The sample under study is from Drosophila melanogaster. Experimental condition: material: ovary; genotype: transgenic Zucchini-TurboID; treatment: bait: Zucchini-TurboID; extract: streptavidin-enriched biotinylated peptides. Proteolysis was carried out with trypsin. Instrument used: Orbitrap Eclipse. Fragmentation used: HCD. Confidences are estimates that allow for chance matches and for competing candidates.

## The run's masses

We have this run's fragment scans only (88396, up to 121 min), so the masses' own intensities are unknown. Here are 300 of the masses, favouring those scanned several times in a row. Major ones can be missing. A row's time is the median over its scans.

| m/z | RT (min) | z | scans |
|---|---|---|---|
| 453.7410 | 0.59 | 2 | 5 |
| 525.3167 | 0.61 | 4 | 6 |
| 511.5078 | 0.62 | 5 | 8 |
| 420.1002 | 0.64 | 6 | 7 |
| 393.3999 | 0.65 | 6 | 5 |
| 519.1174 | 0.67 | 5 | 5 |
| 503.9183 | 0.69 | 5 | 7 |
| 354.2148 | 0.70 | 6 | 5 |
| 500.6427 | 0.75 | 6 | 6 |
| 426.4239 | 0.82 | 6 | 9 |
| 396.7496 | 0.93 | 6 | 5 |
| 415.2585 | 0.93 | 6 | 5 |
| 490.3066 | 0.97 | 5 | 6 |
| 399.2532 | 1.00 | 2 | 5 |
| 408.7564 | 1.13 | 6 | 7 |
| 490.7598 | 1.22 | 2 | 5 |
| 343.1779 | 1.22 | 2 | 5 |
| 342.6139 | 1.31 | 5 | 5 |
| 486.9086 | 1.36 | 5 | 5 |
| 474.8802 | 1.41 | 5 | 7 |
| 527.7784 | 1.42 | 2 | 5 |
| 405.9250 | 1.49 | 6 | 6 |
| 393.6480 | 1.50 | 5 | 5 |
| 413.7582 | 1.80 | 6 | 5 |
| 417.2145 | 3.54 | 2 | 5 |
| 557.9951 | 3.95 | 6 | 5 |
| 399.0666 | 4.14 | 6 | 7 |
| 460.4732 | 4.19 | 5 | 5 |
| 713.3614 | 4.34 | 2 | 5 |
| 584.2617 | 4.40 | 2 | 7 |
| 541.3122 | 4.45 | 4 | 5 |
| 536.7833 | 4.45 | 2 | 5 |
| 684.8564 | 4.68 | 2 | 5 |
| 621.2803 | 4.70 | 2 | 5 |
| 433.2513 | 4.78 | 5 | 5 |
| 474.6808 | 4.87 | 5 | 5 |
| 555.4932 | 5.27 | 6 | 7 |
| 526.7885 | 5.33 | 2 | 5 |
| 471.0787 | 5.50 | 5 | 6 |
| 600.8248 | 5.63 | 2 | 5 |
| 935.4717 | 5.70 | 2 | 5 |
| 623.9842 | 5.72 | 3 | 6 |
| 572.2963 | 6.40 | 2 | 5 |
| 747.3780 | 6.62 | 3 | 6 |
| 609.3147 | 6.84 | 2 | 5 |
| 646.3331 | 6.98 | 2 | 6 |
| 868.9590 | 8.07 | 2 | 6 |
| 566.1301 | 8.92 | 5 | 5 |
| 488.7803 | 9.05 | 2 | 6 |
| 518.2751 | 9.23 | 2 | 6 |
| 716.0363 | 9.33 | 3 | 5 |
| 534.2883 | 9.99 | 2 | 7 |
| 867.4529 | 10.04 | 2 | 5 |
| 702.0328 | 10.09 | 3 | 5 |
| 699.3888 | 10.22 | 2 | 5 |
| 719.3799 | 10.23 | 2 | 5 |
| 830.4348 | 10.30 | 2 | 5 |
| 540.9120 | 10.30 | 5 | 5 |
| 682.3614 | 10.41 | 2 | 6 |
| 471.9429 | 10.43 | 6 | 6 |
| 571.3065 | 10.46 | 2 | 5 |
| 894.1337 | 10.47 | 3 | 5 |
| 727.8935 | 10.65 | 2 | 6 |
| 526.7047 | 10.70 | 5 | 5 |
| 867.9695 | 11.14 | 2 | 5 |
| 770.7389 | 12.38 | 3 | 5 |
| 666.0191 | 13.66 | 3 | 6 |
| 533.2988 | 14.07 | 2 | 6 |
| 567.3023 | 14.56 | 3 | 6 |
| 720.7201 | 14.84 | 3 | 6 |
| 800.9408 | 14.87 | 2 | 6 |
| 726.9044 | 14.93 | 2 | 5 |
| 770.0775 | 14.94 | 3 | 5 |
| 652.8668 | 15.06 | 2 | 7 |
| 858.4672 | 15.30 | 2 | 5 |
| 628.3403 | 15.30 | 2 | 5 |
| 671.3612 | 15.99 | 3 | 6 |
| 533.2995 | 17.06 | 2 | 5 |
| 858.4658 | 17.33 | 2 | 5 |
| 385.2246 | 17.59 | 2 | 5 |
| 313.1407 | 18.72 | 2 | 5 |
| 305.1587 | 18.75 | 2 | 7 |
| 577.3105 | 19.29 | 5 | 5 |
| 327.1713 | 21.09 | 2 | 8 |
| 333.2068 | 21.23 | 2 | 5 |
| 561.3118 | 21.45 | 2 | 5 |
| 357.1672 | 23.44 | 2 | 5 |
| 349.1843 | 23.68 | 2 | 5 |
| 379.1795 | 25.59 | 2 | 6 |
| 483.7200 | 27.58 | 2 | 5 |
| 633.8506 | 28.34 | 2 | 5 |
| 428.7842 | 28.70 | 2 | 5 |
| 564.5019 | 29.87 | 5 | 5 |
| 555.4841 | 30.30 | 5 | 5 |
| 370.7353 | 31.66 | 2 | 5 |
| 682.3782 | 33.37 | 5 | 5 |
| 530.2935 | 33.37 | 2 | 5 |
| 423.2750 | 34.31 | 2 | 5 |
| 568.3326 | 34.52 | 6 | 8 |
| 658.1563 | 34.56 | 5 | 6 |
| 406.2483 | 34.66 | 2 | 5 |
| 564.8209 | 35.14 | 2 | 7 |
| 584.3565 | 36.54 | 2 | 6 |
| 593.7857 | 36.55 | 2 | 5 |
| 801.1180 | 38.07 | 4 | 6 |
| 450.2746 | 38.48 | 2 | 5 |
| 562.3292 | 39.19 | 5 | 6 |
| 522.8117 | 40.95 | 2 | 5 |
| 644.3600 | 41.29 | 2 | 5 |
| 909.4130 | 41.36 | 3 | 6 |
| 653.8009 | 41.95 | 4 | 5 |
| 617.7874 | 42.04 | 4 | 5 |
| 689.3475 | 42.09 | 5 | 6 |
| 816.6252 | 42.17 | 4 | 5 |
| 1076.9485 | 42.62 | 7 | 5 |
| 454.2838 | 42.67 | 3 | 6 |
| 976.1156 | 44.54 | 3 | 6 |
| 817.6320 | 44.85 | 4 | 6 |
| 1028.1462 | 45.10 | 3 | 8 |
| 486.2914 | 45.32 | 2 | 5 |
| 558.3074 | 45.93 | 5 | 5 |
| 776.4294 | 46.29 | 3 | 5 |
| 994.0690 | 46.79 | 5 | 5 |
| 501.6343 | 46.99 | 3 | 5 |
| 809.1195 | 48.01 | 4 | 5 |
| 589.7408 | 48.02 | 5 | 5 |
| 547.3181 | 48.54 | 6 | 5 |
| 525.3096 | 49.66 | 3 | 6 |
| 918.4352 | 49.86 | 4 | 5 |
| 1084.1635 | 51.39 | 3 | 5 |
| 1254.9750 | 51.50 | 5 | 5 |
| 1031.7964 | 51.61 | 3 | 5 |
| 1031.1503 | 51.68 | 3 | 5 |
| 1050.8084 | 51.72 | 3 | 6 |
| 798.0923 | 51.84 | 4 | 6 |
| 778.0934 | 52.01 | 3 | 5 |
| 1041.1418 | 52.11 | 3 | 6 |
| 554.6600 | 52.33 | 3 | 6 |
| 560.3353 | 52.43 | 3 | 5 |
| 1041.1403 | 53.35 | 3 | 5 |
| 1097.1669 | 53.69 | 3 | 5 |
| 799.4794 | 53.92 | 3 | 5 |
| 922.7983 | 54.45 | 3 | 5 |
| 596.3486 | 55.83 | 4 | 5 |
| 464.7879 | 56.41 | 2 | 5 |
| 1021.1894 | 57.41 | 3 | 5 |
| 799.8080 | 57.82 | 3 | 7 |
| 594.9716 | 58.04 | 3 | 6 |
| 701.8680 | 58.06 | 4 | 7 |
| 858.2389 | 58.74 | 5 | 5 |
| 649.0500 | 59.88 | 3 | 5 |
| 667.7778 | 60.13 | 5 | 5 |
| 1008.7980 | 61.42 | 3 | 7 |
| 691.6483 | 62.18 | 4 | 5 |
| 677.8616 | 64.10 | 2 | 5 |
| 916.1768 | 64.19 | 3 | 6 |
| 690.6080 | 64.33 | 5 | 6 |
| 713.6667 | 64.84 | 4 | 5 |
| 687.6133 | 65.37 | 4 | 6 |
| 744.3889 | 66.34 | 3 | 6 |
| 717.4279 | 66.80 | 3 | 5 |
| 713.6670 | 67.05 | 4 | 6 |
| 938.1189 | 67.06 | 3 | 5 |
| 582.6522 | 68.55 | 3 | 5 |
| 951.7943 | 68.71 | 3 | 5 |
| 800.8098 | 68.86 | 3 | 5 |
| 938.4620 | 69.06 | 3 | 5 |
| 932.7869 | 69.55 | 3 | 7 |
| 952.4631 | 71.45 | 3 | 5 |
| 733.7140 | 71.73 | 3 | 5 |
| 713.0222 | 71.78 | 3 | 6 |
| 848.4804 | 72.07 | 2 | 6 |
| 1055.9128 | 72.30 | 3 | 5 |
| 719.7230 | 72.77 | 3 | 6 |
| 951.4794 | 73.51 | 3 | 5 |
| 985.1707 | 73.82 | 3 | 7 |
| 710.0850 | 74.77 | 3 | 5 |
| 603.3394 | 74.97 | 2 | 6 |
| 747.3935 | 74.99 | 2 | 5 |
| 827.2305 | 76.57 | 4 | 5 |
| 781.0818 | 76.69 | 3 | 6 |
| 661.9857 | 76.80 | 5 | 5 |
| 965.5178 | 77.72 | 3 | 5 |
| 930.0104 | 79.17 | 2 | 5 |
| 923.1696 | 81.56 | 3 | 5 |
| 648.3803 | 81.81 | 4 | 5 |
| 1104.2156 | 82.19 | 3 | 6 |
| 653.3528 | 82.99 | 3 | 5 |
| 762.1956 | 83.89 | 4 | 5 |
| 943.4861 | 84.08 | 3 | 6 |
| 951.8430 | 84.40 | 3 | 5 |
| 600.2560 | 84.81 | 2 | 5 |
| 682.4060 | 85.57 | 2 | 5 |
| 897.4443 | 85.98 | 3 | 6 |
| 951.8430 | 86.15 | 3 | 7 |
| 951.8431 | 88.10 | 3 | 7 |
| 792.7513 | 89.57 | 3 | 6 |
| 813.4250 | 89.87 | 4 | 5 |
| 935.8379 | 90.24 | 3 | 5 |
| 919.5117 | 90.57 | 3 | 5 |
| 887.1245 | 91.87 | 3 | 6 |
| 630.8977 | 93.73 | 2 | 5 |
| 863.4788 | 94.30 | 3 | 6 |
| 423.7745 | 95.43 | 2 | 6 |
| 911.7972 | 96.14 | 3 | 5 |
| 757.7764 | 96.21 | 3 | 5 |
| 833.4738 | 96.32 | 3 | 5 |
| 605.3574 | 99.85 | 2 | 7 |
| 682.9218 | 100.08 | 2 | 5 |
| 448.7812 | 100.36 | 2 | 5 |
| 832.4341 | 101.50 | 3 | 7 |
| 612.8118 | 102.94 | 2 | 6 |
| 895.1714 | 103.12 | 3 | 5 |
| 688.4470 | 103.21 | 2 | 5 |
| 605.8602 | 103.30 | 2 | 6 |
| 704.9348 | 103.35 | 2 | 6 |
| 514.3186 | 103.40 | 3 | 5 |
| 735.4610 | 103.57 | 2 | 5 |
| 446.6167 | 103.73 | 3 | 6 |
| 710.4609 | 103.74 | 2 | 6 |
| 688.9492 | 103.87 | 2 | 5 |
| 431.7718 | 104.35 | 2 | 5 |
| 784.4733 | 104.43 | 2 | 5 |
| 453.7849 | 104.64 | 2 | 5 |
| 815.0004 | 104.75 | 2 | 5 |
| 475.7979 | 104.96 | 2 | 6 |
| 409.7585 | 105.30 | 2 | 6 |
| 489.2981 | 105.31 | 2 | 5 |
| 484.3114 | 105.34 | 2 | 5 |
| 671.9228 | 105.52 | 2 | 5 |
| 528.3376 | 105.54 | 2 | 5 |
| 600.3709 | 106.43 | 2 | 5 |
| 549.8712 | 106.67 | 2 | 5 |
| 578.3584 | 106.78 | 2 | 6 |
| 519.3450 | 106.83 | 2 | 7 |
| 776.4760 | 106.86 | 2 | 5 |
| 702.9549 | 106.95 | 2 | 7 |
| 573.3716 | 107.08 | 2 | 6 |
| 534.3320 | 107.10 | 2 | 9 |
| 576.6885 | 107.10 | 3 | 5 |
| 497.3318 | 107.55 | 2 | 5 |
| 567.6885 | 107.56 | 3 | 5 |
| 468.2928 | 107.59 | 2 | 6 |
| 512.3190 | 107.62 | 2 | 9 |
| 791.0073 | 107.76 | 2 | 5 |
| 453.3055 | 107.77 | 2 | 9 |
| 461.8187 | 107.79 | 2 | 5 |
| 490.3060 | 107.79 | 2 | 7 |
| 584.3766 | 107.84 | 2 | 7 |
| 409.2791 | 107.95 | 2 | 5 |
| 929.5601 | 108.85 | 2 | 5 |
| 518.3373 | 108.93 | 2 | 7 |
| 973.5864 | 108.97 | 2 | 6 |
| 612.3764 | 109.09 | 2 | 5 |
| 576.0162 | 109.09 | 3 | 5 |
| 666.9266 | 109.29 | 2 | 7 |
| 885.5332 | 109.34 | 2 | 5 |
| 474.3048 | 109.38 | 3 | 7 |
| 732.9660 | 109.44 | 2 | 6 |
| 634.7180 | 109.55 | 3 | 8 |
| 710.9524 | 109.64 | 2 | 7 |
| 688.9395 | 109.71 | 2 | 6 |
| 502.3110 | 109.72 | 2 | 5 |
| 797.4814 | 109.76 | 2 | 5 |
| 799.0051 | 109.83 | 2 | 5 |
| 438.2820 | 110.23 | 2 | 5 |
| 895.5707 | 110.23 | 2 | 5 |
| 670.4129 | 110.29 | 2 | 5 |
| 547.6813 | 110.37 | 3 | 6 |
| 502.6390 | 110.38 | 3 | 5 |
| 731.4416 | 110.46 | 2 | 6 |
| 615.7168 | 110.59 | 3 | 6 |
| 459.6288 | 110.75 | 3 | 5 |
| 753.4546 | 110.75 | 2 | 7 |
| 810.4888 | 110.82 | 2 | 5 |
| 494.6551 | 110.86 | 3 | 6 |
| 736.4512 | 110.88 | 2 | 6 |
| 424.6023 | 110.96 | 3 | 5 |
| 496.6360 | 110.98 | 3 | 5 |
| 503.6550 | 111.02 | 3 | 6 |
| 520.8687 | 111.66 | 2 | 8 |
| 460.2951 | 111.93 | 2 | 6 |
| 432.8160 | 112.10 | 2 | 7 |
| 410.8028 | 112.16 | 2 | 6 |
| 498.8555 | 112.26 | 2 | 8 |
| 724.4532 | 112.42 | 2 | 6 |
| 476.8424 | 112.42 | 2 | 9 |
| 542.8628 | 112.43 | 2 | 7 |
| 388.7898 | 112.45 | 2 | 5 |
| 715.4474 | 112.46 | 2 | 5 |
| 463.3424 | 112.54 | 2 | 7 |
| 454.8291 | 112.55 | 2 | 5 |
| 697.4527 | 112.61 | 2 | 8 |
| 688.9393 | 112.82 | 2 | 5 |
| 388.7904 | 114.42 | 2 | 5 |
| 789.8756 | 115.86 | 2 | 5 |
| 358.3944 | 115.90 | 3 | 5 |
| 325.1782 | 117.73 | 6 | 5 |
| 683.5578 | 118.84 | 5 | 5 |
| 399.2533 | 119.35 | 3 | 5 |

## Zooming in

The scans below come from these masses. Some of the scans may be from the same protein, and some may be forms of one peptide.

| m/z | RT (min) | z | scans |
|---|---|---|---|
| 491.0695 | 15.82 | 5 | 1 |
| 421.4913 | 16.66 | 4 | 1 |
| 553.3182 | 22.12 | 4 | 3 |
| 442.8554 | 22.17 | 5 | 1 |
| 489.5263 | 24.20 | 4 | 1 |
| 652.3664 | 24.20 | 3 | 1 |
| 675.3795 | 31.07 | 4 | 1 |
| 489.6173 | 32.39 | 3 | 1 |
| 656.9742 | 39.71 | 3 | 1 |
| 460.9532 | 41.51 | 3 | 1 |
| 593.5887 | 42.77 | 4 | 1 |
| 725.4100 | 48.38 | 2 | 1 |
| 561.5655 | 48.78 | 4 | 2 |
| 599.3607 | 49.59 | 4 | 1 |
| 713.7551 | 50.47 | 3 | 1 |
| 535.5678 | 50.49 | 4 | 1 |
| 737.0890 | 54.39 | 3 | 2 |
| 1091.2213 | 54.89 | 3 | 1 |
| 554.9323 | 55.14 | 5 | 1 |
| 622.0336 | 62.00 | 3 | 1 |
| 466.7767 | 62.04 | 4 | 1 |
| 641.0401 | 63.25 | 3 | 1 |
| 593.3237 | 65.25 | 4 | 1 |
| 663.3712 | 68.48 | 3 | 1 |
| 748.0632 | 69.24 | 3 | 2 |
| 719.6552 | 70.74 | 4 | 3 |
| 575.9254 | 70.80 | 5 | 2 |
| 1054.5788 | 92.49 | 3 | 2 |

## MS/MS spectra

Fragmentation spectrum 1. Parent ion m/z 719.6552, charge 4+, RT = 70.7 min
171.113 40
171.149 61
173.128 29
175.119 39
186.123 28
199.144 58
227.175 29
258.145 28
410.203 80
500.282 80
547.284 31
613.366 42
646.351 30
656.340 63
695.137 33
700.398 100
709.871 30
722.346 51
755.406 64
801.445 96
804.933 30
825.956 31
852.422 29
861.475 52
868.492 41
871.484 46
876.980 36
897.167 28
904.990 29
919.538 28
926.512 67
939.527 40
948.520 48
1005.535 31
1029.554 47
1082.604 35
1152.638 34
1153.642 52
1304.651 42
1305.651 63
Best candidate: VSGGGHVAQIYAIRQAISKALVAFYQK
Chance of being right: 0.90
From: Small ribosomal subunit protein uS9 (RpS16, Q9W237)
Explained peaks: y6 = 755.406; y5 = 656.340; b17^2 = 861.475; y7 = 868.492; y8 = 939.527; b16^2 = 804.933; b18^2 = 904.990; y25^3 = 897.167; y2-NH3 = 258.145

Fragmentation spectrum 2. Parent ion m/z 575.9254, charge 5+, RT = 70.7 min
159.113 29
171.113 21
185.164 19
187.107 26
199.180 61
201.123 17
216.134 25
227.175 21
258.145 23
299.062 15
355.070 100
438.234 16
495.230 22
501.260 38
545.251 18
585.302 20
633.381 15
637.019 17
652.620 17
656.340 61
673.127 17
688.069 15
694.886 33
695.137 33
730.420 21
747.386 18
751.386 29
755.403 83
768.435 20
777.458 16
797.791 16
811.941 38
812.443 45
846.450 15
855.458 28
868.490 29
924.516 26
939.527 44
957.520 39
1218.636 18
The same neutral mass as scan 1, in a different charge state and at about the same time. Shared peaks include that scan's y5, y6, y7 and y8.
Best candidate: VSGGGHVAQIYAIRQAISKALVAFYQK
Chance of being right: 0.90
From: Small ribosomal subunit protein uS9 (RpS16, Q9W237)
Explained peaks: y6 = 755.403; y5 = 656.340; y8 = 939.527; y7 = 868.490; a2 = 159.113; b2 = 187.107; a3 = 216.134; y2-NH3 = 258.145; b6 = 495.230; y4 = 585.302; y3 = 438.234

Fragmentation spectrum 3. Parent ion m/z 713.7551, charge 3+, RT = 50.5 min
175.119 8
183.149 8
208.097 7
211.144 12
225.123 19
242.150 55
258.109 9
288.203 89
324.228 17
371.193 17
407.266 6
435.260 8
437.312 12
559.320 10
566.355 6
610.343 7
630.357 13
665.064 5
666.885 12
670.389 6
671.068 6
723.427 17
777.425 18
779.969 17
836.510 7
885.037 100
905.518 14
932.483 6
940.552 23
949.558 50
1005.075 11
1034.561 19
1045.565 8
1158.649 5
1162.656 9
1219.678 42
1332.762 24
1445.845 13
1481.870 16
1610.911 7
Best candidate: LQEPLLLLGKEKFAGVDIR
Chance of being right: 0.99
From: Small ribosomal subunit protein uS9 (RpS16, Q9W237)
Explained peaks: y16^2 = 885.037; y2 = 288.203; b2 = 242.150; y17^2 = 949.558; y11 = 1219.678; y12 = 1332.762; y17-H2O^2 = 940.552; b2-NH3 = 225.123; y9 = 1034.561; y7 = 777.425; b3 = 371.193; internal-PLL = 324.228; y14^2 = 779.969; y13^2 = 723.427; y8 = 905.518; y13 = 1445.845; y6 = 630.357; internal-PLLL = 437.312; y12^2 = 666.885; internal-PL = 211.144; y18-NH3^2 = 1005.075; y5 = 559.320; y10 = 1162.656; internal-QE = 258.109; internal-PL-CO = 183.149; y1 = 175.119; y15^2 = 836.510; y11^2 = 610.343

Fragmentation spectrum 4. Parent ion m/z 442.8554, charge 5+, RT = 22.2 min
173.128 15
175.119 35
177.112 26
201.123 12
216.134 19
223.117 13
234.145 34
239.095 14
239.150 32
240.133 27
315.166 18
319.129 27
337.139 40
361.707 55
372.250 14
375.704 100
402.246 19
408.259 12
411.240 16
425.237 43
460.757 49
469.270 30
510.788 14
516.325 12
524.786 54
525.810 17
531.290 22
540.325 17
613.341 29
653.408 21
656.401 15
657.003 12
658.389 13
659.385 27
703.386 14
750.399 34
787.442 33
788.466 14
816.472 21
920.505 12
Best candidate: VRVSGGGHVAQIYAIRQAISK
Chance of being right: 0.90
From: Small ribosomal subunit protein uS9 (RpS16, Q9W237)
Explained peaks: b8^2 = 375.704; b11^2 = 524.786; b10^2 = 460.757; b9^2 = 425.237; b8 = 750.399; y2 = 234.145; b2-NH3 = 239.150; b7 = 613.341; y2-H2O = 216.134; b10 = 920.505; y7^2 = 408.259; y4-NH3^2 = 201.123

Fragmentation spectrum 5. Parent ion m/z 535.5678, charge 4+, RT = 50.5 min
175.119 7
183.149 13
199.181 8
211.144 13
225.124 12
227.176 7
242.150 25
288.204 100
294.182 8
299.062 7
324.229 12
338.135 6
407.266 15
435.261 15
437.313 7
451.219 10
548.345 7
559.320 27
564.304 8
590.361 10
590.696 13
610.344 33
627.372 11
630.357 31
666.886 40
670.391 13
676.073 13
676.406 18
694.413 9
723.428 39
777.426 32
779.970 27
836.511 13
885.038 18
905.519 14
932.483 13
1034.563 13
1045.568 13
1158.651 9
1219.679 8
Same neutral mass as scan 3, at another charge and at about the same time. Shared peaks include scan 3's y9, y11, y11^2, y12^2, y13^2, y14^2, y15^2 and y16^2.
Best candidate: LQEPLLLLGKEKFAGVDIR
Chance of being right: 0.99
From: Small ribosomal subunit protein uS9 (RpS16, Q9W237)
Explained peaks: y2 = 288.204; y12^2 = 666.886; y13^2 = 723.428; y11^2 = 610.344; y7 = 777.426; y6 = 630.357; y5 = 559.320; y14^2 = 779.970; b2 = 242.150; b6-H2O = 676.406; y16^2 = 885.038; y8 = 905.519; y9 = 1034.563; internal-PL-CO = 183.149; internal-PL = 211.144; y15^2 = 836.511; y16^3+i = 590.696; b2-NH3 = 225.124; internal-PLL = 324.229; y16^3 = 590.361; b4-NH3 = 451.219; b6 = 694.413; internal-LL-CO = 199.181; b5-NH3 = 564.304; y11 = 1219.679; y1 = 175.119; internal-PLLL = 437.313; internal-LL = 227.176

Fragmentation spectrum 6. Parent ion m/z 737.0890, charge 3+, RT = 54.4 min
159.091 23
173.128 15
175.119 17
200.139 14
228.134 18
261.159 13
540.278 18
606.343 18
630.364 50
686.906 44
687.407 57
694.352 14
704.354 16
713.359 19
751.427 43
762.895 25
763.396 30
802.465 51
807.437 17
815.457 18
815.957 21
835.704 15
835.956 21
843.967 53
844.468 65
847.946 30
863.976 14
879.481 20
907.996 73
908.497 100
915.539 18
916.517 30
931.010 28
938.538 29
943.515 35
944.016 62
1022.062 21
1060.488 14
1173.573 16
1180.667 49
Best candidate: AQLQRIIDLEINPVTGLTSK
Chance of being right: 0.90
From: Cytochrome c oxidase subunit 4 (COX4, Q9VIQ8)
Explained peaks: b15-NH3^2 = 844.468; y7-H2O = 687.407; y8 = 802.465; b10 = 1180.667; y9 = 916.517; b8 = 938.538; y3-H2O^2 = 159.091; y6 = 606.343

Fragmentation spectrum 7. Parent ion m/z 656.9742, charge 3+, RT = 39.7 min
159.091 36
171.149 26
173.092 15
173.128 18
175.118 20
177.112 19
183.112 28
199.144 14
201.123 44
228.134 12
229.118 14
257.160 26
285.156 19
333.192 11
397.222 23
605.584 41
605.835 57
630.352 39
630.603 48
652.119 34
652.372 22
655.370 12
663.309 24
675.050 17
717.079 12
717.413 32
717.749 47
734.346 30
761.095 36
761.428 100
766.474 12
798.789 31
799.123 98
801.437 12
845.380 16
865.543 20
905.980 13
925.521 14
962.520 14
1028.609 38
Best candidate: ASFC[Carbamidomethyl]QTIAEVQAGSGEWK
Chance of being right: 0.60
From: Cytochrome c oxidase subunit 4 (COX4, Q9VIQ8), if the peptide is right
Explained peaks: immonium W = 159.091; y7 = 734.346; y6 = 663.309; y8-NH3 = 845.380; y2 = 333.192

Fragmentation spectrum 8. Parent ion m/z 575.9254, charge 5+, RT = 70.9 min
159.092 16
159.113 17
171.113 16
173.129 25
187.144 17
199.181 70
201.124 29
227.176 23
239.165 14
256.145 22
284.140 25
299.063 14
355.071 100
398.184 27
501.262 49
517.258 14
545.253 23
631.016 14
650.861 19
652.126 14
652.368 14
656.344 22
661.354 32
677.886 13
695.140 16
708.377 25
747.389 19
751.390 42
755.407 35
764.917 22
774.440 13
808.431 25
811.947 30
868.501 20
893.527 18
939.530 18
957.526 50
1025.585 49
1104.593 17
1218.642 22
Same precursor as scan 2 and at about the same time. Shared peaks include scan 2's y5, y6, y7 and y8.
Best candidate: VSGGGHVAQIYAIRQAISKALVAFYQK
Chance of being right: 0.60
From: Small ribosomal subunit protein uS9 (RpS16, Q9W237), if the peptide is right
Explained peaks: y6 = 755.407; y5 = 656.344; y7 = 868.501; y8 = 939.530; a2 = 159.113

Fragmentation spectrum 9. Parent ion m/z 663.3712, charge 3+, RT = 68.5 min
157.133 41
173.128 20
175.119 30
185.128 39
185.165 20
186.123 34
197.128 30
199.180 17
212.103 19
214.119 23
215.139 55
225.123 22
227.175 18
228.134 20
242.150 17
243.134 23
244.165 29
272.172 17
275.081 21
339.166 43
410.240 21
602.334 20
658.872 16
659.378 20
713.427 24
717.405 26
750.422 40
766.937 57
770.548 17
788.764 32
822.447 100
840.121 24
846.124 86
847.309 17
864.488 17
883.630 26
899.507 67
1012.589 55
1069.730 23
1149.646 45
Best candidate: ELNVVANVHLWSQLLPR
Chance of being right: 0.99
From: beta-mannosidase (beta-Man, Q9VMY5)
Explained peaks: y7 = 899.507; y13^2 = 766.937; y8 = 1012.589; a2 = 215.139; y9 = 1149.646; b3-H2O = 339.166; internal-NV-CO = 186.123; y1 = 175.119; y12^2 = 717.405; y6 = 713.427; internal-NV = 214.119; b2 = 243.134; b2-H2O = 225.123; internal-LN = 228.134; internal-LL = 227.175; internal-LL-CO = 199.180; y15-H2O^2 = 864.488; internal-QL = 242.150; y2 = 272.172

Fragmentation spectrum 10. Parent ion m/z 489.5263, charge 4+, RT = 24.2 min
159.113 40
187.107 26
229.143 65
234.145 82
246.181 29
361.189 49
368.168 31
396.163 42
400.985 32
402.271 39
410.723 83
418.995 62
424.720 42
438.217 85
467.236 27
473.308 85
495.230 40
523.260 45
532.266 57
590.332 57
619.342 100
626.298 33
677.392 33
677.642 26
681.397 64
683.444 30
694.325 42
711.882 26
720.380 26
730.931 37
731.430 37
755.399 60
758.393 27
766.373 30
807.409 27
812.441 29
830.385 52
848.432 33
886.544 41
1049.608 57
Best candidate: VSGGGHVAQIYAIRQAISK
Chance of being right: 0.90
From: Small ribosomal subunit protein uS9 (RpS16, Q9W237)
Explained peaks: y18^3 = 619.342; y2 = 234.145; y12^2 = 681.397; y9 = 1049.608; y17^3 = 590.332; y8 = 886.544; b6 = 495.230; a2 = 159.113; y13^2+i = 731.430; y13^2 = 730.931; a6 = 467.236; b2 = 187.107

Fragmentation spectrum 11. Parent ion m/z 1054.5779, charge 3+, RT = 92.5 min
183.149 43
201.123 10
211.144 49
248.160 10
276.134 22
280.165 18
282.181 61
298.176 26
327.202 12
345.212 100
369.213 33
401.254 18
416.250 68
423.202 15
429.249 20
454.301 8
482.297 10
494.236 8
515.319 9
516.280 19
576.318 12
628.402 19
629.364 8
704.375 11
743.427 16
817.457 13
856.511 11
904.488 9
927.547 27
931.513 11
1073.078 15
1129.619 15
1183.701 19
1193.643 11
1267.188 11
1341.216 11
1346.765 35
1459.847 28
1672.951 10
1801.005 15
Best candidate: ISPLAFFQINTEGANVLYQKAIDLVAPTK
Chance of being right: 0.99
From: tRNA (uracil(54)-C(5))-methyltransferase (B5RIS0)
Explained peaks: y3 = 345.212; y4 = 416.250; internal-PLA = 282.181; internal-PL = 211.144; internal-PL-CO = 183.149; y12 = 1346.765; internal-SPLA = 369.213; y13 = 1459.847; y9 = 927.547; b3 = 298.176; internal-FQ = 276.134; internal-PLAF = 429.249; y6 = 628.402; y11 = 1183.701; b3-H2O = 280.165; y7 = 743.427; y20^2 = 1073.078; y17 = 1801.005; internal-FFQ = 423.202; y21^2 = 1129.619; y3-H2O = 327.202; internal-PLAFF = 576.318; internal-PLAFFQ = 704.375; y22^2 = 1193.643; y8 = 856.511; y23^2 = 1267.188; y2 = 248.160; b5 = 482.297; y15 = 1672.951; b2 = 201.123; b8 = 904.488; y5 = 515.319; a5 = 454.301; internal-AFFQ = 494.236; b6 = 629.364

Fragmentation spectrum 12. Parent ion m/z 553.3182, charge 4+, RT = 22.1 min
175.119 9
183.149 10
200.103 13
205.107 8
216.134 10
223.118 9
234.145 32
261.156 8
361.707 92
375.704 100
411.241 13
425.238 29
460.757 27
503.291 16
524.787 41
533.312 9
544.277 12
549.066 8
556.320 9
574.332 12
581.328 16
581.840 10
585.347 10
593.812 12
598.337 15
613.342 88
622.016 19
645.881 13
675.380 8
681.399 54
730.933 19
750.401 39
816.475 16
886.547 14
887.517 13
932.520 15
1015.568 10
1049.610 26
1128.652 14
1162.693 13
Same neutral mass as scan 4, at another charge and at about the same time. Recurring here: that scan's b7, b8, b8^2, b9^2, b10^2, b11^2 and y2.
Best candidate: VRVSGGGHVAQIYAIRQAISK
Chance of being right: 0.99
From: Small ribosomal subunit protein uS9 (RpS16, Q9W237)
Explained peaks: b8^2 = 375.704; b7 = 613.342; y12^2 = 681.399; b11^2 = 524.787; b8 = 750.401; y2 = 234.145; b9^2 = 425.238; b10^2 = 460.757; y9 = 1049.610; y13^2 = 730.933; b18^3 = 622.016; b12^2 = 581.328; b17^3 = 598.337; b18^2 = 932.520; y8 = 886.547; y11^2 = 645.881; internal-AQ = 200.103; y10 = 1162.693; a7 = 585.347; y2-H2O = 216.134; b6 = 556.320; y14^3 = 533.312; parent-NH3^4 = 549.066

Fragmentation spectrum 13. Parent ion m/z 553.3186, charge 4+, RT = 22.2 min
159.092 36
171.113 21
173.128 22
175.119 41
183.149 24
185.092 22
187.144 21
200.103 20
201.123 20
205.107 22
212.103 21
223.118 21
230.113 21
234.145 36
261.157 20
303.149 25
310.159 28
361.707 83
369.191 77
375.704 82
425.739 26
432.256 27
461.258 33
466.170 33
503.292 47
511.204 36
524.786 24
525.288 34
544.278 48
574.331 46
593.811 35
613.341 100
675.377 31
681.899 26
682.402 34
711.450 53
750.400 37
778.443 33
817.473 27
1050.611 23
The same precursor as scan 12 and at about the same time. Recurring here: scan 12's b7, b8, b8^2, b11^2 and y2.
Best candidate: VRVSGGGHVAQIYAIRQAISK
Chance of being right: 0.60
From: Small ribosomal subunit protein uS9 (RpS16, Q9W237), if the peptide is right
Explained peaks: b7 = 613.341; b8^2 = 375.704; b8 = 750.400; y2 = 234.145; b11^2 = 524.786; y4-NH3^2 = 201.123

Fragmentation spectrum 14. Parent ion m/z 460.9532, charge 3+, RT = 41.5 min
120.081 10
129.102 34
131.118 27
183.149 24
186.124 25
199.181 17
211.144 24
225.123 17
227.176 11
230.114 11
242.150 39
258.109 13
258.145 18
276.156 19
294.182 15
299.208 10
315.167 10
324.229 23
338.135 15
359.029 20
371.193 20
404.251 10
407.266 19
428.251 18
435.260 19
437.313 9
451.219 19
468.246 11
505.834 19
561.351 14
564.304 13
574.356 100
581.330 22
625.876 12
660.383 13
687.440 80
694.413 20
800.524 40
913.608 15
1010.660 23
Compared with scan 5, the neutral mass is about 758.40 Da lighter. Recurring here: that scan's b2 and b6. Shifted by that mass, divided by the ion's charge: that scan's y9 to 276.156 (y2 here), y16^2 to 505.834 (y9^2 here).
Best candidate: LQEPLLLLGKEK
Chance of being right: 0.99
From: Small ribosomal subunit protein uS9 (RpS16, Q9W237)
Explained peaks: y5 = 574.356; y6 = 687.440; y7 = 800.524; b2 = 242.150; y1-H2O = 129.102; internal-GK = 186.124; internal-PL = 211.144; internal-PL-CO = 183.149; internal-PLL = 324.229; y9 = 1010.660; b5 = 581.330; b6 = 694.413; b3 = 371.193; y9^2 = 505.834; b4-NH3 = 451.219; y2 = 276.156; internal-LGKE = 428.251; y2-H2O = 258.145; internal-LL-CO = 199.181; b2-NH3 = 225.123; y8 = 913.608; y10-H2O^2 = 561.351; internal-QE = 258.109; b5-NH3 = 564.304; y11-NH3^2 = 625.876; internal-QE-CO = 230.114; internal-LL = 227.176; b4 = 468.246; internal-LGK = 299.208; y3 = 404.251; internal-GKE = 315.167; internal-PLLL = 437.313

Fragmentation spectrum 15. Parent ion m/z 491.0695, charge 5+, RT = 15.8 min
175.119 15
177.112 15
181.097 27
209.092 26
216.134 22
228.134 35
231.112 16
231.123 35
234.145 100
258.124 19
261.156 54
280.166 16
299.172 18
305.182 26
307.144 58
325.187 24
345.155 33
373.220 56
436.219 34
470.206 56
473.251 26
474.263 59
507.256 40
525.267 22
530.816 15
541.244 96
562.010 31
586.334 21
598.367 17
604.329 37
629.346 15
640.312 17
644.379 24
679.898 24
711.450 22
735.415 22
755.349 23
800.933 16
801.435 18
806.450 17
Best candidate: EPVQAVQVFGRKKTATAVAYC[Carbamidomethyl]K
Chance of being right: 0.90
From: Small ribosomal subunit protein uS9 (RpS16, Q9W237)
Explained peaks: y4 = 541.244; y2 = 307.144; y3 = 470.206; b5-H2O = 507.256; b4-H2O = 436.219; b2-H2O = 209.092; internal-PVQ = 325.187; b5 = 525.267; y14^2+i = 801.435; internal-VQA = 299.172; y5 = 640.312; y14^2 = 800.933

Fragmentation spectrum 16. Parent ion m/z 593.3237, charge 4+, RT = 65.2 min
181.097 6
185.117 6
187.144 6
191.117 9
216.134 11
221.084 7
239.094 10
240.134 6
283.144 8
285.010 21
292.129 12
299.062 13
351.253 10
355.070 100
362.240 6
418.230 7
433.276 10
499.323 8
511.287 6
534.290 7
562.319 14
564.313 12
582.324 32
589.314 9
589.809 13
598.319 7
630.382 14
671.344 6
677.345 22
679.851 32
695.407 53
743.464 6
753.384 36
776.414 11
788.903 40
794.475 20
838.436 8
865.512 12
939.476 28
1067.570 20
Best candidate: [Gln->pyro-Glu]-QAISKALVAFYQKYVDEASKK
Chance of being right: 0.99
From: Small ribosomal subunit protein uS9 (RpS16, Q9W237)
Explained peaks: b7 = 695.407; y13^2 = 788.903; y12^2 = 753.384; b6 = 582.324; y11^2 = 679.851; y8 = 939.476; y6 = 677.345; y9 = 1067.570; b8 = 794.475; y5 = 562.319; y10-NH3^2 = 589.809; b9 = 865.512; internal-YQ = 292.129; b6-H2O = 564.313; internal-SK = 216.134; y7 = 776.414; y4 = 433.276; y10-H2O^2 = 589.314; y14^2 = 838.436; y9^2 = 534.290; y10^2 = 598.319; y3 = 362.240; b5 = 511.287

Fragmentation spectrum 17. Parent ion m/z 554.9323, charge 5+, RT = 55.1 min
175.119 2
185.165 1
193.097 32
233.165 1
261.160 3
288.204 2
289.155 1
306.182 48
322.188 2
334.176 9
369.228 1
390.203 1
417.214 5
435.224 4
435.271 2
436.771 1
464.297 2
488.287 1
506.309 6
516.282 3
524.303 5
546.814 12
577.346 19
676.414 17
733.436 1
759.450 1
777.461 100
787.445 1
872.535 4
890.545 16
Best candidate: VLQYKLQEPLLLLGKEKFAGVDIR
Chance of being right: 0.60
From: Small ribosomal subunit protein uS9 (RpS16, Q9W237), if the peptide is right
Explained peaks: y2 = 288.204; y1 = 175.119; a2 = 185.165

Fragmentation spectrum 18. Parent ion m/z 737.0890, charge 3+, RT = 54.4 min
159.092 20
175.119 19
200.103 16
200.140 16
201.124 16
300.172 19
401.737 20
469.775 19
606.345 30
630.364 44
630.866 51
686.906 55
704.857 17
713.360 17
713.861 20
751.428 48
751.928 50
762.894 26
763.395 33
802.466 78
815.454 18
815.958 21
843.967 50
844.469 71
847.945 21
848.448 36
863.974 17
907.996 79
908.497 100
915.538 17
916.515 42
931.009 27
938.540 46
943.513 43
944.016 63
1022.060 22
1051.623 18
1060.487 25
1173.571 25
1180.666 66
The same precursor as scan 6 and at about the same time. The peaks in common include scan 6's b8, b10, y6, y8 and y9.
Best candidate: AQLQRIIDLEINPVTGLTSK
Chance of being right: 0.90
From: Cytochrome c oxidase subunit 4 (COX4, Q9VIQ8)
Explained peaks: y8 = 802.466; b15-NH3^2 = 844.469; b10 = 1180.666; b8 = 938.540; y9 = 916.515; y6 = 606.345; y8^2 = 401.737; y3-H2O^2 = 159.092; b8^2 = 469.775; b9 = 1051.623; b2 = 200.103

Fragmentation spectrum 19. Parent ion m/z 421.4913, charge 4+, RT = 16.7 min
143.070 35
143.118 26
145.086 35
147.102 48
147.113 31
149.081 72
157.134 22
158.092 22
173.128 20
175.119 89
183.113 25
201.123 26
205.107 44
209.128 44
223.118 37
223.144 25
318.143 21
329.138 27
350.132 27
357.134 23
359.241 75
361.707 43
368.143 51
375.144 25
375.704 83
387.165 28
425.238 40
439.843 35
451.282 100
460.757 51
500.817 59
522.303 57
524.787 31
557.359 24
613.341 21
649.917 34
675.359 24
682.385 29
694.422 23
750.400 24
Relative to scan 4, this peptide measures about 527.30 Da lighter. Recurring here: scan 4's b7, b8, b8^2, b9^2, b10^2 and b11^2.
Best candidate: VRVSGGGHVAQIYAIR
Chance of being right: 0.99
From: Small ribosomal subunit protein uS9 (RpS16, Q9W237)
Explained peaks: y1 = 175.119; b8^2 = 375.704; y3 = 359.241; y4 = 522.303; b10^2 = 460.757; b9^2 = 425.238; b11^2 = 524.787; b8 = 750.400; y1-NH3 = 158.092; b7 = 613.341

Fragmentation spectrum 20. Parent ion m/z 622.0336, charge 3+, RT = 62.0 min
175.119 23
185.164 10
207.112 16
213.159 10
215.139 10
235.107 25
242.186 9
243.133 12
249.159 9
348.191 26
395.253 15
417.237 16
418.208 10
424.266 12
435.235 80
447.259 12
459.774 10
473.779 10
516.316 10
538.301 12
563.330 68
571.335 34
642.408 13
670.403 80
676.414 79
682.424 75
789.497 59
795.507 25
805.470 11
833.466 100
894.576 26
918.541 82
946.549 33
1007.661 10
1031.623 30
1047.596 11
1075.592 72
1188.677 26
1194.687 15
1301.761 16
Best candidate: RPAVFVYLELLKPYR
Chance of being right: 0.99
From: beta-mannosidase (beta-Man, Q9VMY5)
Explained peaks: b7 = 833.466; y7 = 918.541; y3 = 435.235; b6 = 670.403; y5 = 676.414; b9 = 1075.592; y4 = 563.330; y6 = 789.497; b5 = 571.335; b8 = 946.549; y8 = 1031.623; b10 = 1188.677; y1 = 175.119; b7^2 = 417.237; b11 = 1301.761; y9 = 1194.687; y6^2 = 395.253; a6 = 642.408; internal-LE = 243.133; b4 = 424.266; b9^2 = 538.301; a9 = 1047.596; a7 = 805.470; y8^2 = 516.316; y7^2 = 459.774; internal-LE-CO = 215.139; b8^2 = 473.779; y3-NH3 = 418.208; internal-LK = 242.186

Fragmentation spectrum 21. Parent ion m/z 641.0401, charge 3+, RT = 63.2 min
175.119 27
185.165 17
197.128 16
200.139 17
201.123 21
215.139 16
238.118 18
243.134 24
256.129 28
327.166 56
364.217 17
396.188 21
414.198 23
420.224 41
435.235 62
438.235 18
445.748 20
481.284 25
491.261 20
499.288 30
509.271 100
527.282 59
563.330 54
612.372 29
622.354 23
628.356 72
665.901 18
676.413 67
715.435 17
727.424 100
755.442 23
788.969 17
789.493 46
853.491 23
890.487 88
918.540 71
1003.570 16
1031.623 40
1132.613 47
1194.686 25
Best candidate: [Carbamidomethyl]-RPAVFVYLELLKPYR
Chance of being right: 0.45
From: beta-mannosidase (beta-Man, Q9VMY5), if the peptide is right
Explained peaks: b6 = 727.424; internal-VFVY = 509.271; b7 = 890.487; b5 = 628.356; y7 = 918.540; y5 = 676.413; y3 = 435.235; y4 = 563.330; b9 = 1132.613; y6 = 789.493; y8 = 1031.623; y1 = 175.119; b4 = 481.284; y9 = 1194.686; internal-LE = 243.134; b7^2 = 445.748; b6^2 = 364.217; internal-LE-CO = 215.139; b8 = 1003.570

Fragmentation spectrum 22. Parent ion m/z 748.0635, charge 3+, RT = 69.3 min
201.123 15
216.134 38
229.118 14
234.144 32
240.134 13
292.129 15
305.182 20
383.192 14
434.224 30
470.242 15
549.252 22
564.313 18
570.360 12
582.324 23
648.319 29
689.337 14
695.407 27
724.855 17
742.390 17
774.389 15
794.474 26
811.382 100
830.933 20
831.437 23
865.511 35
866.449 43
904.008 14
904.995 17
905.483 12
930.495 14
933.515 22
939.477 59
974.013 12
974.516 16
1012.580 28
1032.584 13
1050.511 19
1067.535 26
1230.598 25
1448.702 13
Relative to scan 16, this peptide measures about 128.10 Da lighter. Shared peaks include that scan's b6, b7, b8 and b9. Moved by the same mass: that scan's b5 to 383.192 (b4 here), y3 to 234.144 (y2 here), y4 to 305.182 (y3 here), y5 to 434.224 (y4 here), y6 to 549.252 (y5 here).
Best candidate: [Gln->pyro-Glu]-QAISKALVAFYQKYVDEASK
Chance of being right: 0.99
From: Small ribosomal subunit protein uS9 (RpS16, Q9W237)
Explained peaks: y7 = 811.382; y8 = 939.477; y15^2 = 866.449; y2-H2O = 216.134; b9 = 865.511; y2 = 234.144; y4 = 434.224; y6 = 648.319; b10 = 1012.580; b7 = 695.407; y9 = 1067.535; b8 = 794.474; y10 = 1230.598; y14^2+i = 831.437; b6 = 582.324; y5 = 549.252; y14^2 = 830.933; y3 = 305.182; y9-NH3 = 1050.511; b6-H2O = 564.313; parent-NH3^3 = 742.390; y12^2 = 724.855; y17^2+i = 974.516; internal-IS = 201.123; internal-YQ = 292.129; y8^2 = 470.242; y13^2 = 774.389; y16^2 = 930.495; y11^2 = 689.337; b4 = 383.192; y12 = 1448.702; y17^2 = 974.013

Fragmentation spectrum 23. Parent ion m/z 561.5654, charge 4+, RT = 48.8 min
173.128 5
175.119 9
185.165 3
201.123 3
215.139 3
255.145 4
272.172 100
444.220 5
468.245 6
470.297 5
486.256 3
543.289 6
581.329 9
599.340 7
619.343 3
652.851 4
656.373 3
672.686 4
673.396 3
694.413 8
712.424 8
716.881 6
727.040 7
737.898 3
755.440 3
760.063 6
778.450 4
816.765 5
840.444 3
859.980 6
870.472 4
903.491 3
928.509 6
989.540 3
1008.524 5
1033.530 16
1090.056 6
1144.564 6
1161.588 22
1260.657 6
Best candidate: EIKDILVQYDRTLLVGDPR
Chance of being right: 0.99
From: Small ribosomal subunit protein uS9 (RpS16, Q9W237)
Explained peaks: y2 = 272.172; y1 = 175.119; b5-H2O = 581.329; b6-H2O = 694.413; b6 = 712.424; b5 = 599.340; b4-H2O = 468.245; y12^2 = 716.881; y5 = 543.289; internal-IKDI = 470.297; y4 = 444.220; y11^2 = 652.851; y2-NH3 = 255.145; b4 = 486.256; a2 = 215.139; y6 = 656.373; b12^2 = 737.898

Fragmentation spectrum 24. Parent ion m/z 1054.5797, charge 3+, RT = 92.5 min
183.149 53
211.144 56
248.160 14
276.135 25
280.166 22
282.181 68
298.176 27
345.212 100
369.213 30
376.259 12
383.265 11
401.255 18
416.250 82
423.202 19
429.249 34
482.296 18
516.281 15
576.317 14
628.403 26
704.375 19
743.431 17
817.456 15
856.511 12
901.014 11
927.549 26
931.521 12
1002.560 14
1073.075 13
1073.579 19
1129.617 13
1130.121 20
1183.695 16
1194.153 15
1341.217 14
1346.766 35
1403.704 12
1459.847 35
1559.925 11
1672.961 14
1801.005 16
The same precursor as scan 11 and at about the same time. Recurring here: that scan's y9, y11, y12, y13, y15, y17, y20^2 and y21^2.
Best candidate: ISPLAFFQINTEGANVLYQKAIDLVAPTK
Chance of being right: 0.98
From: tRNA (uracil(54)-C(5))-methyltransferase (B5RIS0)
Explained peaks: y3 = 345.212; y4 = 416.250; internal-PLA = 282.181; internal-PL = 211.144; internal-PL-CO = 183.149; y12 = 1346.766; y13 = 1459.847; internal-PLAF = 429.249; internal-SPLA = 369.213; b3 = 298.176; y9 = 927.549; y6 = 628.403; internal-FQ = 276.135; b3-H2O = 280.166; y21^2+i = 1130.121; y20^2+i = 1073.579; internal-FFQ = 423.202; internal-PLAFFQ = 704.375; b5 = 482.296; y7 = 743.431; y11 = 1183.695; y17 = 1801.005; y15 = 1672.961; internal-PLAFF = 576.317; y2 = 248.160; y20^2 = 1073.075; y21^2 = 1129.617; y8 = 856.511; y17^2 = 901.014

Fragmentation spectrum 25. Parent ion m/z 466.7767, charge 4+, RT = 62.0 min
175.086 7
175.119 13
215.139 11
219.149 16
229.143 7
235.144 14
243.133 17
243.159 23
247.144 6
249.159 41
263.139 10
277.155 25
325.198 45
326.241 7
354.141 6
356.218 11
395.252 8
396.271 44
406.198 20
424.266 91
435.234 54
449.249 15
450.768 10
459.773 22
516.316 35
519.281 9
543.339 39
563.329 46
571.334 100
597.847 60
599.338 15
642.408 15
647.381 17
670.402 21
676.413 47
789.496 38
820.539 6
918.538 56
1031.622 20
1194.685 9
Same neutral mass as scan 20, in a different charge state and at about the same time. Shared peaks include scan 20's y5, y6, y6^2, y7, y7^2, y8, y8^2 and y9.
Best candidate: RPAVFVYLELLKPYR
Chance of being right: 0.99
From: beta-mannosidase (beta-Man, Q9VMY5)
Explained peaks: b5 = 571.334; b4 = 424.266; y9^2 = 597.847; y7 = 918.538; y3 = 435.234; y5 = 676.413; y4 = 563.329; b3 = 325.198; a4 = 396.271; internal-YL-CO = 249.159; a5 = 543.339; y6 = 789.496; y8^2 = 516.316; internal-YL = 277.155; y7^2 = 459.773; b6 = 670.402; y8 = 1031.622; internal-YLE = 406.198; y10^2 = 647.381; internal-LE = 243.133; internal-VF-CO = 219.149; a6 = 642.408; internal-VY-CO = 235.144; y1 = 175.119; internal-LEL = 356.218; internal-LE-CO = 215.139; y7-H2O^2 = 450.768; internal-VY = 263.139; internal-YLEL = 519.281; y9 = 1194.685; y6^2 = 395.252; internal-VF = 247.144

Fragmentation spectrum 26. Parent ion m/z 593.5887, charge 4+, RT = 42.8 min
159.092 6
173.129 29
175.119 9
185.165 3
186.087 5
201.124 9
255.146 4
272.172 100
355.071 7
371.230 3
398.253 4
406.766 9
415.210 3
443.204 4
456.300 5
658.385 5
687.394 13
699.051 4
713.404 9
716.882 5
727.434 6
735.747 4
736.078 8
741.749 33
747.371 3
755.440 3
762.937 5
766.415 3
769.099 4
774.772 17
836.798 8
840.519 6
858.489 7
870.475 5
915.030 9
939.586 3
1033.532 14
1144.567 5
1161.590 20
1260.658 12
Compared with scan 23, this peptide measures about 128.09 Da heavier. Recurring here: that scan's y1, y2 and y12^2. Moved by the same mass: scan 23's b5 to 727.434 (b6 here), b6 to 840.519 (b7 here).
Best candidate: KEIKDILVQYDRTLLVGDPR
Chance of being right: 0.90
From: Small ribosomal subunit protein uS9 (RpS16, Q9W237)
Explained peaks: y2 = 272.172; y1 = 175.119; b15^2 = 915.030; b14^2 = 858.489; b7 = 840.519; b6 = 727.434; y12^2 = 716.882; y2-NH3 = 255.146; y13^2 = 766.415; b8 = 939.586; b3 = 371.230

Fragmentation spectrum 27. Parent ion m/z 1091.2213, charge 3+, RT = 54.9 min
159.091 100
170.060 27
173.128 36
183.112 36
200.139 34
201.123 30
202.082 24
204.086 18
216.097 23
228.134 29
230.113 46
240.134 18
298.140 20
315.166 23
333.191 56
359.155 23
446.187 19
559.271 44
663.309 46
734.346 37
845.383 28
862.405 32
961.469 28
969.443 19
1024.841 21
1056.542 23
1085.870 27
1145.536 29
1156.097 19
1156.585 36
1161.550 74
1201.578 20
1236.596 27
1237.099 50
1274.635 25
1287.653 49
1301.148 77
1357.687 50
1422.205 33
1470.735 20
Best candidate: LSTQEIKALYRASFC[Carbamidomethyl]QTIAEVQAGSGEWK
Chance of being right: 0.90
From: Cytochrome c oxidase subunit 4 (COX4, Q9VIQ8)
Explained peaks: immonium W = 159.091; y11 = 1161.550; y2 = 333.191; y22^2+i = 1237.099; y6 = 663.309; internal-TQ = 230.113; b5 = 559.271; y7 = 734.346; b2-H2O = 183.112; a2 = 173.128; internal-KA = 200.139; y8 = 862.405; b2 = 201.123; internal-VQ = 228.134; y9 = 961.469; y8-NH3 = 845.383; y22^2 = 1236.596; y12 = 1274.635; internal-GSG = 202.082; internal-AGS = 216.097; internal-TQE = 359.155; internal-STQE = 446.187; b20^2 = 1156.097

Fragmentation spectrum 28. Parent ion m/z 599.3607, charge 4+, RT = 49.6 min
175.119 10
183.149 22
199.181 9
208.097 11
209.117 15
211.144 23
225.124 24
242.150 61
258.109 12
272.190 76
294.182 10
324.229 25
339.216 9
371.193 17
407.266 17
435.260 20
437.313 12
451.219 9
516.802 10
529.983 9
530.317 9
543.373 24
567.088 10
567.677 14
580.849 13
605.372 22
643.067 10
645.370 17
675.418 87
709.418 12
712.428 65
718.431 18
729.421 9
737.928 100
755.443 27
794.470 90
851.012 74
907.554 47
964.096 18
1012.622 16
Compared with scan 3, this peptide measures about 255.17 Da heavier. The peaks in common include that scan's b2, b3 and y1. Shifted by that mass, divided by the ion's charge: scan 3's y2 to 543.373 (y4 here), y11^2 to 737.928 (y13^2 here), y12^2 to 794.470 (y14^2 here), y13^2 to 851.012 (y15^2 here), y14^2 to 907.554 (y16^2 here).
Best candidate: LQEPLLLLGKEKFAGVDIRVR
Chance of being right: 0.99
From: Small ribosomal subunit protein uS9 (RpS16, Q9W237)
Explained peaks: y13^2 = 737.928; y14^2 = 794.470; y18^3 = 675.418; y4^2 = 272.190; y15^2 = 851.012; b2 = 242.150; y16^2 = 907.554; internal-PLL = 324.229; b2-NH3 = 225.124; y4 = 543.373; internal-PL = 211.144; internal-PL-CO = 183.149; y16^3 = 605.372; y19^3 = 718.431; y17^2 = 964.096; y11^2 = 645.370; b3 = 371.193; y18^2 = 1012.622; y15^3 = 567.677; y10^2 = 580.849; internal-QE = 258.109; internal-PLLL = 437.313; y12^2 = 709.418; y1 = 175.119; y17^3 = 643.067; y9^2 = 516.802; y14^3+i = 530.317; b4-NH3 = 451.219; y13-NH3^2 = 729.421; y14^3 = 529.983

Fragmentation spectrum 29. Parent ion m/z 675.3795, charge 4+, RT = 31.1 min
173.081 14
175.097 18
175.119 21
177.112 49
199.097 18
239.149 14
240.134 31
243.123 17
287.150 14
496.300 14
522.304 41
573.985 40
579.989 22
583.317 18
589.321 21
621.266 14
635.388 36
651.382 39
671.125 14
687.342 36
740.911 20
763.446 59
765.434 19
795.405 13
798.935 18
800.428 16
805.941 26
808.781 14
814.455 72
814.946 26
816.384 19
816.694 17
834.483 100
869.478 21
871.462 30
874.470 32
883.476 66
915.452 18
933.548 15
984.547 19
Compared with scan 19, the neutral mass is about 1015.55 Da heavier. Shared peaks include that scan's y1 and y4. Moved by the same mass, divided by the ion's charge: that scan's b8^2 to 883.476 (b17^2 here).
Best candidate: EKFAGVDIRVRVSGGGHVAQIYAIR
Chance of being right: 0.90
From: Small ribosomal subunit protein uS9 (RpS16, Q9W237)
Explained peaks: y7 = 834.483; y23^3 = 814.455; b17^2 = 883.476; y6 = 763.446; y4 = 522.304; y18^3 = 651.382; y5 = 635.388; b17-H2O^2 = 874.470; b2-H2O = 240.134; b16-H2O^2 = 805.941; b16^2 = 814.946; y1 = 175.119; b17^3 = 589.321; y22^3 = 765.434; y8 = 933.548; parent-NH3^4 = 671.125

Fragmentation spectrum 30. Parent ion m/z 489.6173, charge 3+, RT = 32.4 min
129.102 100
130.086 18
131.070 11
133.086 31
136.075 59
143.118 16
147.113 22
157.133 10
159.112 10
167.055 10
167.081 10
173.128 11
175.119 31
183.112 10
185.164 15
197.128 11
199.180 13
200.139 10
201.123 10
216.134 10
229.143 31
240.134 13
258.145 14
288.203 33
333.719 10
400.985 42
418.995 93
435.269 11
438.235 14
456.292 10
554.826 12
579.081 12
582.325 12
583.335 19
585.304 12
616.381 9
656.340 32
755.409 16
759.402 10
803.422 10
Compared with scan 2, the neutral mass is about 1408.76 Da lighter. Recurring here: that scan's y3, y4, y5 and y6.
Best candidate: QAISKALVAFYQK
Chance of being right: 0.90
From: Small ribosomal subunit protein uS9 (RpS16, Q9W237)
Explained peaks: y1-H2O = 129.102; immonium Y = 136.075; y5 = 656.340; y1 = 147.113; y1-NH3 = 130.086; y6 = 755.409; y3 = 438.235; y2-NH3 = 258.145; b6-NH3 = 582.325; y4 = 585.304

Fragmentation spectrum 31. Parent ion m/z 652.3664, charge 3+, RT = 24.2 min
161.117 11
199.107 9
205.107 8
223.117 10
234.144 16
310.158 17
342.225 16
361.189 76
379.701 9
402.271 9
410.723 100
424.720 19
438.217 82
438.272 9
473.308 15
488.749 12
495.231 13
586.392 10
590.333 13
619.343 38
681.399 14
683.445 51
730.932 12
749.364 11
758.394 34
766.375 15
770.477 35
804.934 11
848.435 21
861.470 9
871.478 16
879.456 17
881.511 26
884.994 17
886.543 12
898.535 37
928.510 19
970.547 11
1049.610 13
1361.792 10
The same neutral mass as scan 10, in a different charge state and at about the same time. Shared peaks include that scan's b6, y2, y8, y9, y12^2, y13^2, y17^3 and y18^3.
Best candidate: VSGGGHVAQIYAIRQAISK
Chance of being right: 0.90
From: Small ribosomal subunit protein uS9 (RpS16, Q9W237)
Explained peaks: y18^3 = 619.343; y18^2 = 928.510; y17^2 = 884.994; y2 = 234.144; y12^2 = 681.399; y17^3 = 590.333; y9 = 1049.610; b6 = 495.231; y8 = 886.543; y13^2 = 730.932; b16^2 = 804.934; y12 = 1361.792; b17^2 = 861.470

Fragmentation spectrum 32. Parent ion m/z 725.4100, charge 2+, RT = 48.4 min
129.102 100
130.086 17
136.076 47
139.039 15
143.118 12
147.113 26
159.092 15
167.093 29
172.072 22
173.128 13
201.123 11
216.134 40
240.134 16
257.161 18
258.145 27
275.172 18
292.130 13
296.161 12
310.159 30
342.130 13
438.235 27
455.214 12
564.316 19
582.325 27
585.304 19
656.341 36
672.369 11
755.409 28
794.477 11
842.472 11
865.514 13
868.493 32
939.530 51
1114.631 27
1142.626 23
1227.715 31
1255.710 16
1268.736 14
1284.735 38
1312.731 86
Compared with scan 30, this peptide measures about 17.02 Da lighter. Shared peaks include that scan's y1, y3, y4, y5 and y6.
Best candidate: [Gln->pyro-Glu]-QAISKALVAFYQK
Chance of being right: 0.99
From: Small ribosomal subunit protein uS9 (RpS16, Q9W237)
Explained peaks: y1-H2O = 129.102; y8 = 939.530; immonium Y = 136.076; y5 = 656.341; y7 = 868.493; y6 = 755.409; b6 = 582.325; y2-NH3 = 258.145; y3 = 438.235; y1 = 147.113; b6-H2O = 564.316; y4 = 585.304; y2-H2O = 257.161; y2 = 275.172; y1-NH3 = 130.086; b9 = 865.514; b3 = 296.161; b8 = 794.477

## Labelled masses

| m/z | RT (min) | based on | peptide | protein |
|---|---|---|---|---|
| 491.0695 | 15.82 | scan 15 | EPVQAVQVFGRKKTATAVAYC[Carbamidomethyl]K | RpS16 |
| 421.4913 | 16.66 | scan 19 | VRVSGGGHVAQIYAIR | RpS16 |
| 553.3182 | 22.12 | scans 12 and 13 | VRVSGGGHVAQIYAIRQAISK | RpS16 |
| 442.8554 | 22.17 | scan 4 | VRVSGGGHVAQIYAIRQAISK | RpS16 |
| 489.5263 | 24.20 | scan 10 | VSGGGHVAQIYAIRQAISK | RpS16 |
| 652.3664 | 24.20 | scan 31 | VSGGGHVAQIYAIRQAISK | RpS16 |
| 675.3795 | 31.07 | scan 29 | EKFAGVDIRVRVSGGGHVAQIYAIR | RpS16 |
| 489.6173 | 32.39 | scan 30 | QAISKALVAFYQK | RpS16 |
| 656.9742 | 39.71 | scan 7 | ASFC[Carbamidomethyl]QTIAEVQAGSGEWK (uncertain) | COX4, if the peptide is right |
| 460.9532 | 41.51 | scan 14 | LQEPLLLLGKEK | RpS16 |
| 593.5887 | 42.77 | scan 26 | KEIKDILVQYDRTLLVGDPR | RpS16 |
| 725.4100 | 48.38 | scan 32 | [Gln->pyro-Glu]-QAISKALVAFYQK | RpS16 |
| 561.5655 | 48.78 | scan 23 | EIKDILVQYDRTLLVGDPR | RpS16 |
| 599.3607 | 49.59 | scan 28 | LQEPLLLLGKEKFAGVDIRVR | RpS16 |
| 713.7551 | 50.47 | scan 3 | LQEPLLLLGKEKFAGVDIR | RpS16 |
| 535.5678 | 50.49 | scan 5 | LQEPLLLLGKEKFAGVDIR | RpS16 |
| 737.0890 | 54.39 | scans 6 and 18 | AQLQRIIDLEINPVTGLTSK | COX4 |
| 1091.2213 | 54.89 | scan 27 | LSTQEIKALYRASFC[Carbamidomethyl]QTIAEVQAGSGEWK | COX4 |
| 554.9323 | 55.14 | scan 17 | VLQYKLQEPLLLLGKEKFAGVDIR (uncertain) | RpS16, if the peptide is right |
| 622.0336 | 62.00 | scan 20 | RPAVFVYLELLKPYR | beta-Man |
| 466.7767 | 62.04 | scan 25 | RPAVFVYLELLKPYR | beta-Man |
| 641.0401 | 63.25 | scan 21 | [Carbamidomethyl]-RPAVFVYLELLKPYR (only a guess) | beta-Man, if the peptide is right |
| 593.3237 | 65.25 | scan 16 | [Gln->pyro-Glu]-QAISKALVAFYQKYVDEASKK | RpS16 |
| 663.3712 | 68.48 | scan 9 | ELNVVANVHLWSQLLPR | beta-Man |
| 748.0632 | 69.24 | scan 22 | [Gln->pyro-Glu]-QAISKALVAFYQKYVDEASK | RpS16 |
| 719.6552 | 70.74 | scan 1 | VSGGGHVAQIYAIRQAISKALVAFYQK | RpS16 |
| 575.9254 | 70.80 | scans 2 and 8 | VSGGGHVAQIYAIRQAISKALVAFYQK | RpS16 |
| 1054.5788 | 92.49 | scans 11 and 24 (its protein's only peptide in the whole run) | ISPLAFFQINTEGANVLYQKAIDLVAPTK | tRNA (uracil(54)-C(5))-methyltransferase (B5RIS0) (rests on one peptide) |

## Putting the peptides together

- Scans 1, 2, 3, 4, 5, 10, 12, 14, 15, 16, 19, 22, 23, 26, 28, 29, 30, 31 and 32: 14 peptides of Small ribosomal subunit protein uS9 (RpS16, Q9W237). These scans cover residues 7-28 and 53-127 of its 148 residues. Scans 8, 13 and 17 may belong here too.
- Scans 6, 18 and 27: 2 peptides of Cytochrome c oxidase subunit 4 (COX4, Q9VIQ8). These scans cover residues 86-114 and 153-172 of its 182 residues. Scan 7 may belong here too.
- Scans 9, 20 and 25: 2 peptides of beta-mannosidase (beta-Man, Q9VMY5). These scans cover residues 736-752 and 849-863 of its 908 residues. Scan 21 may belong here too.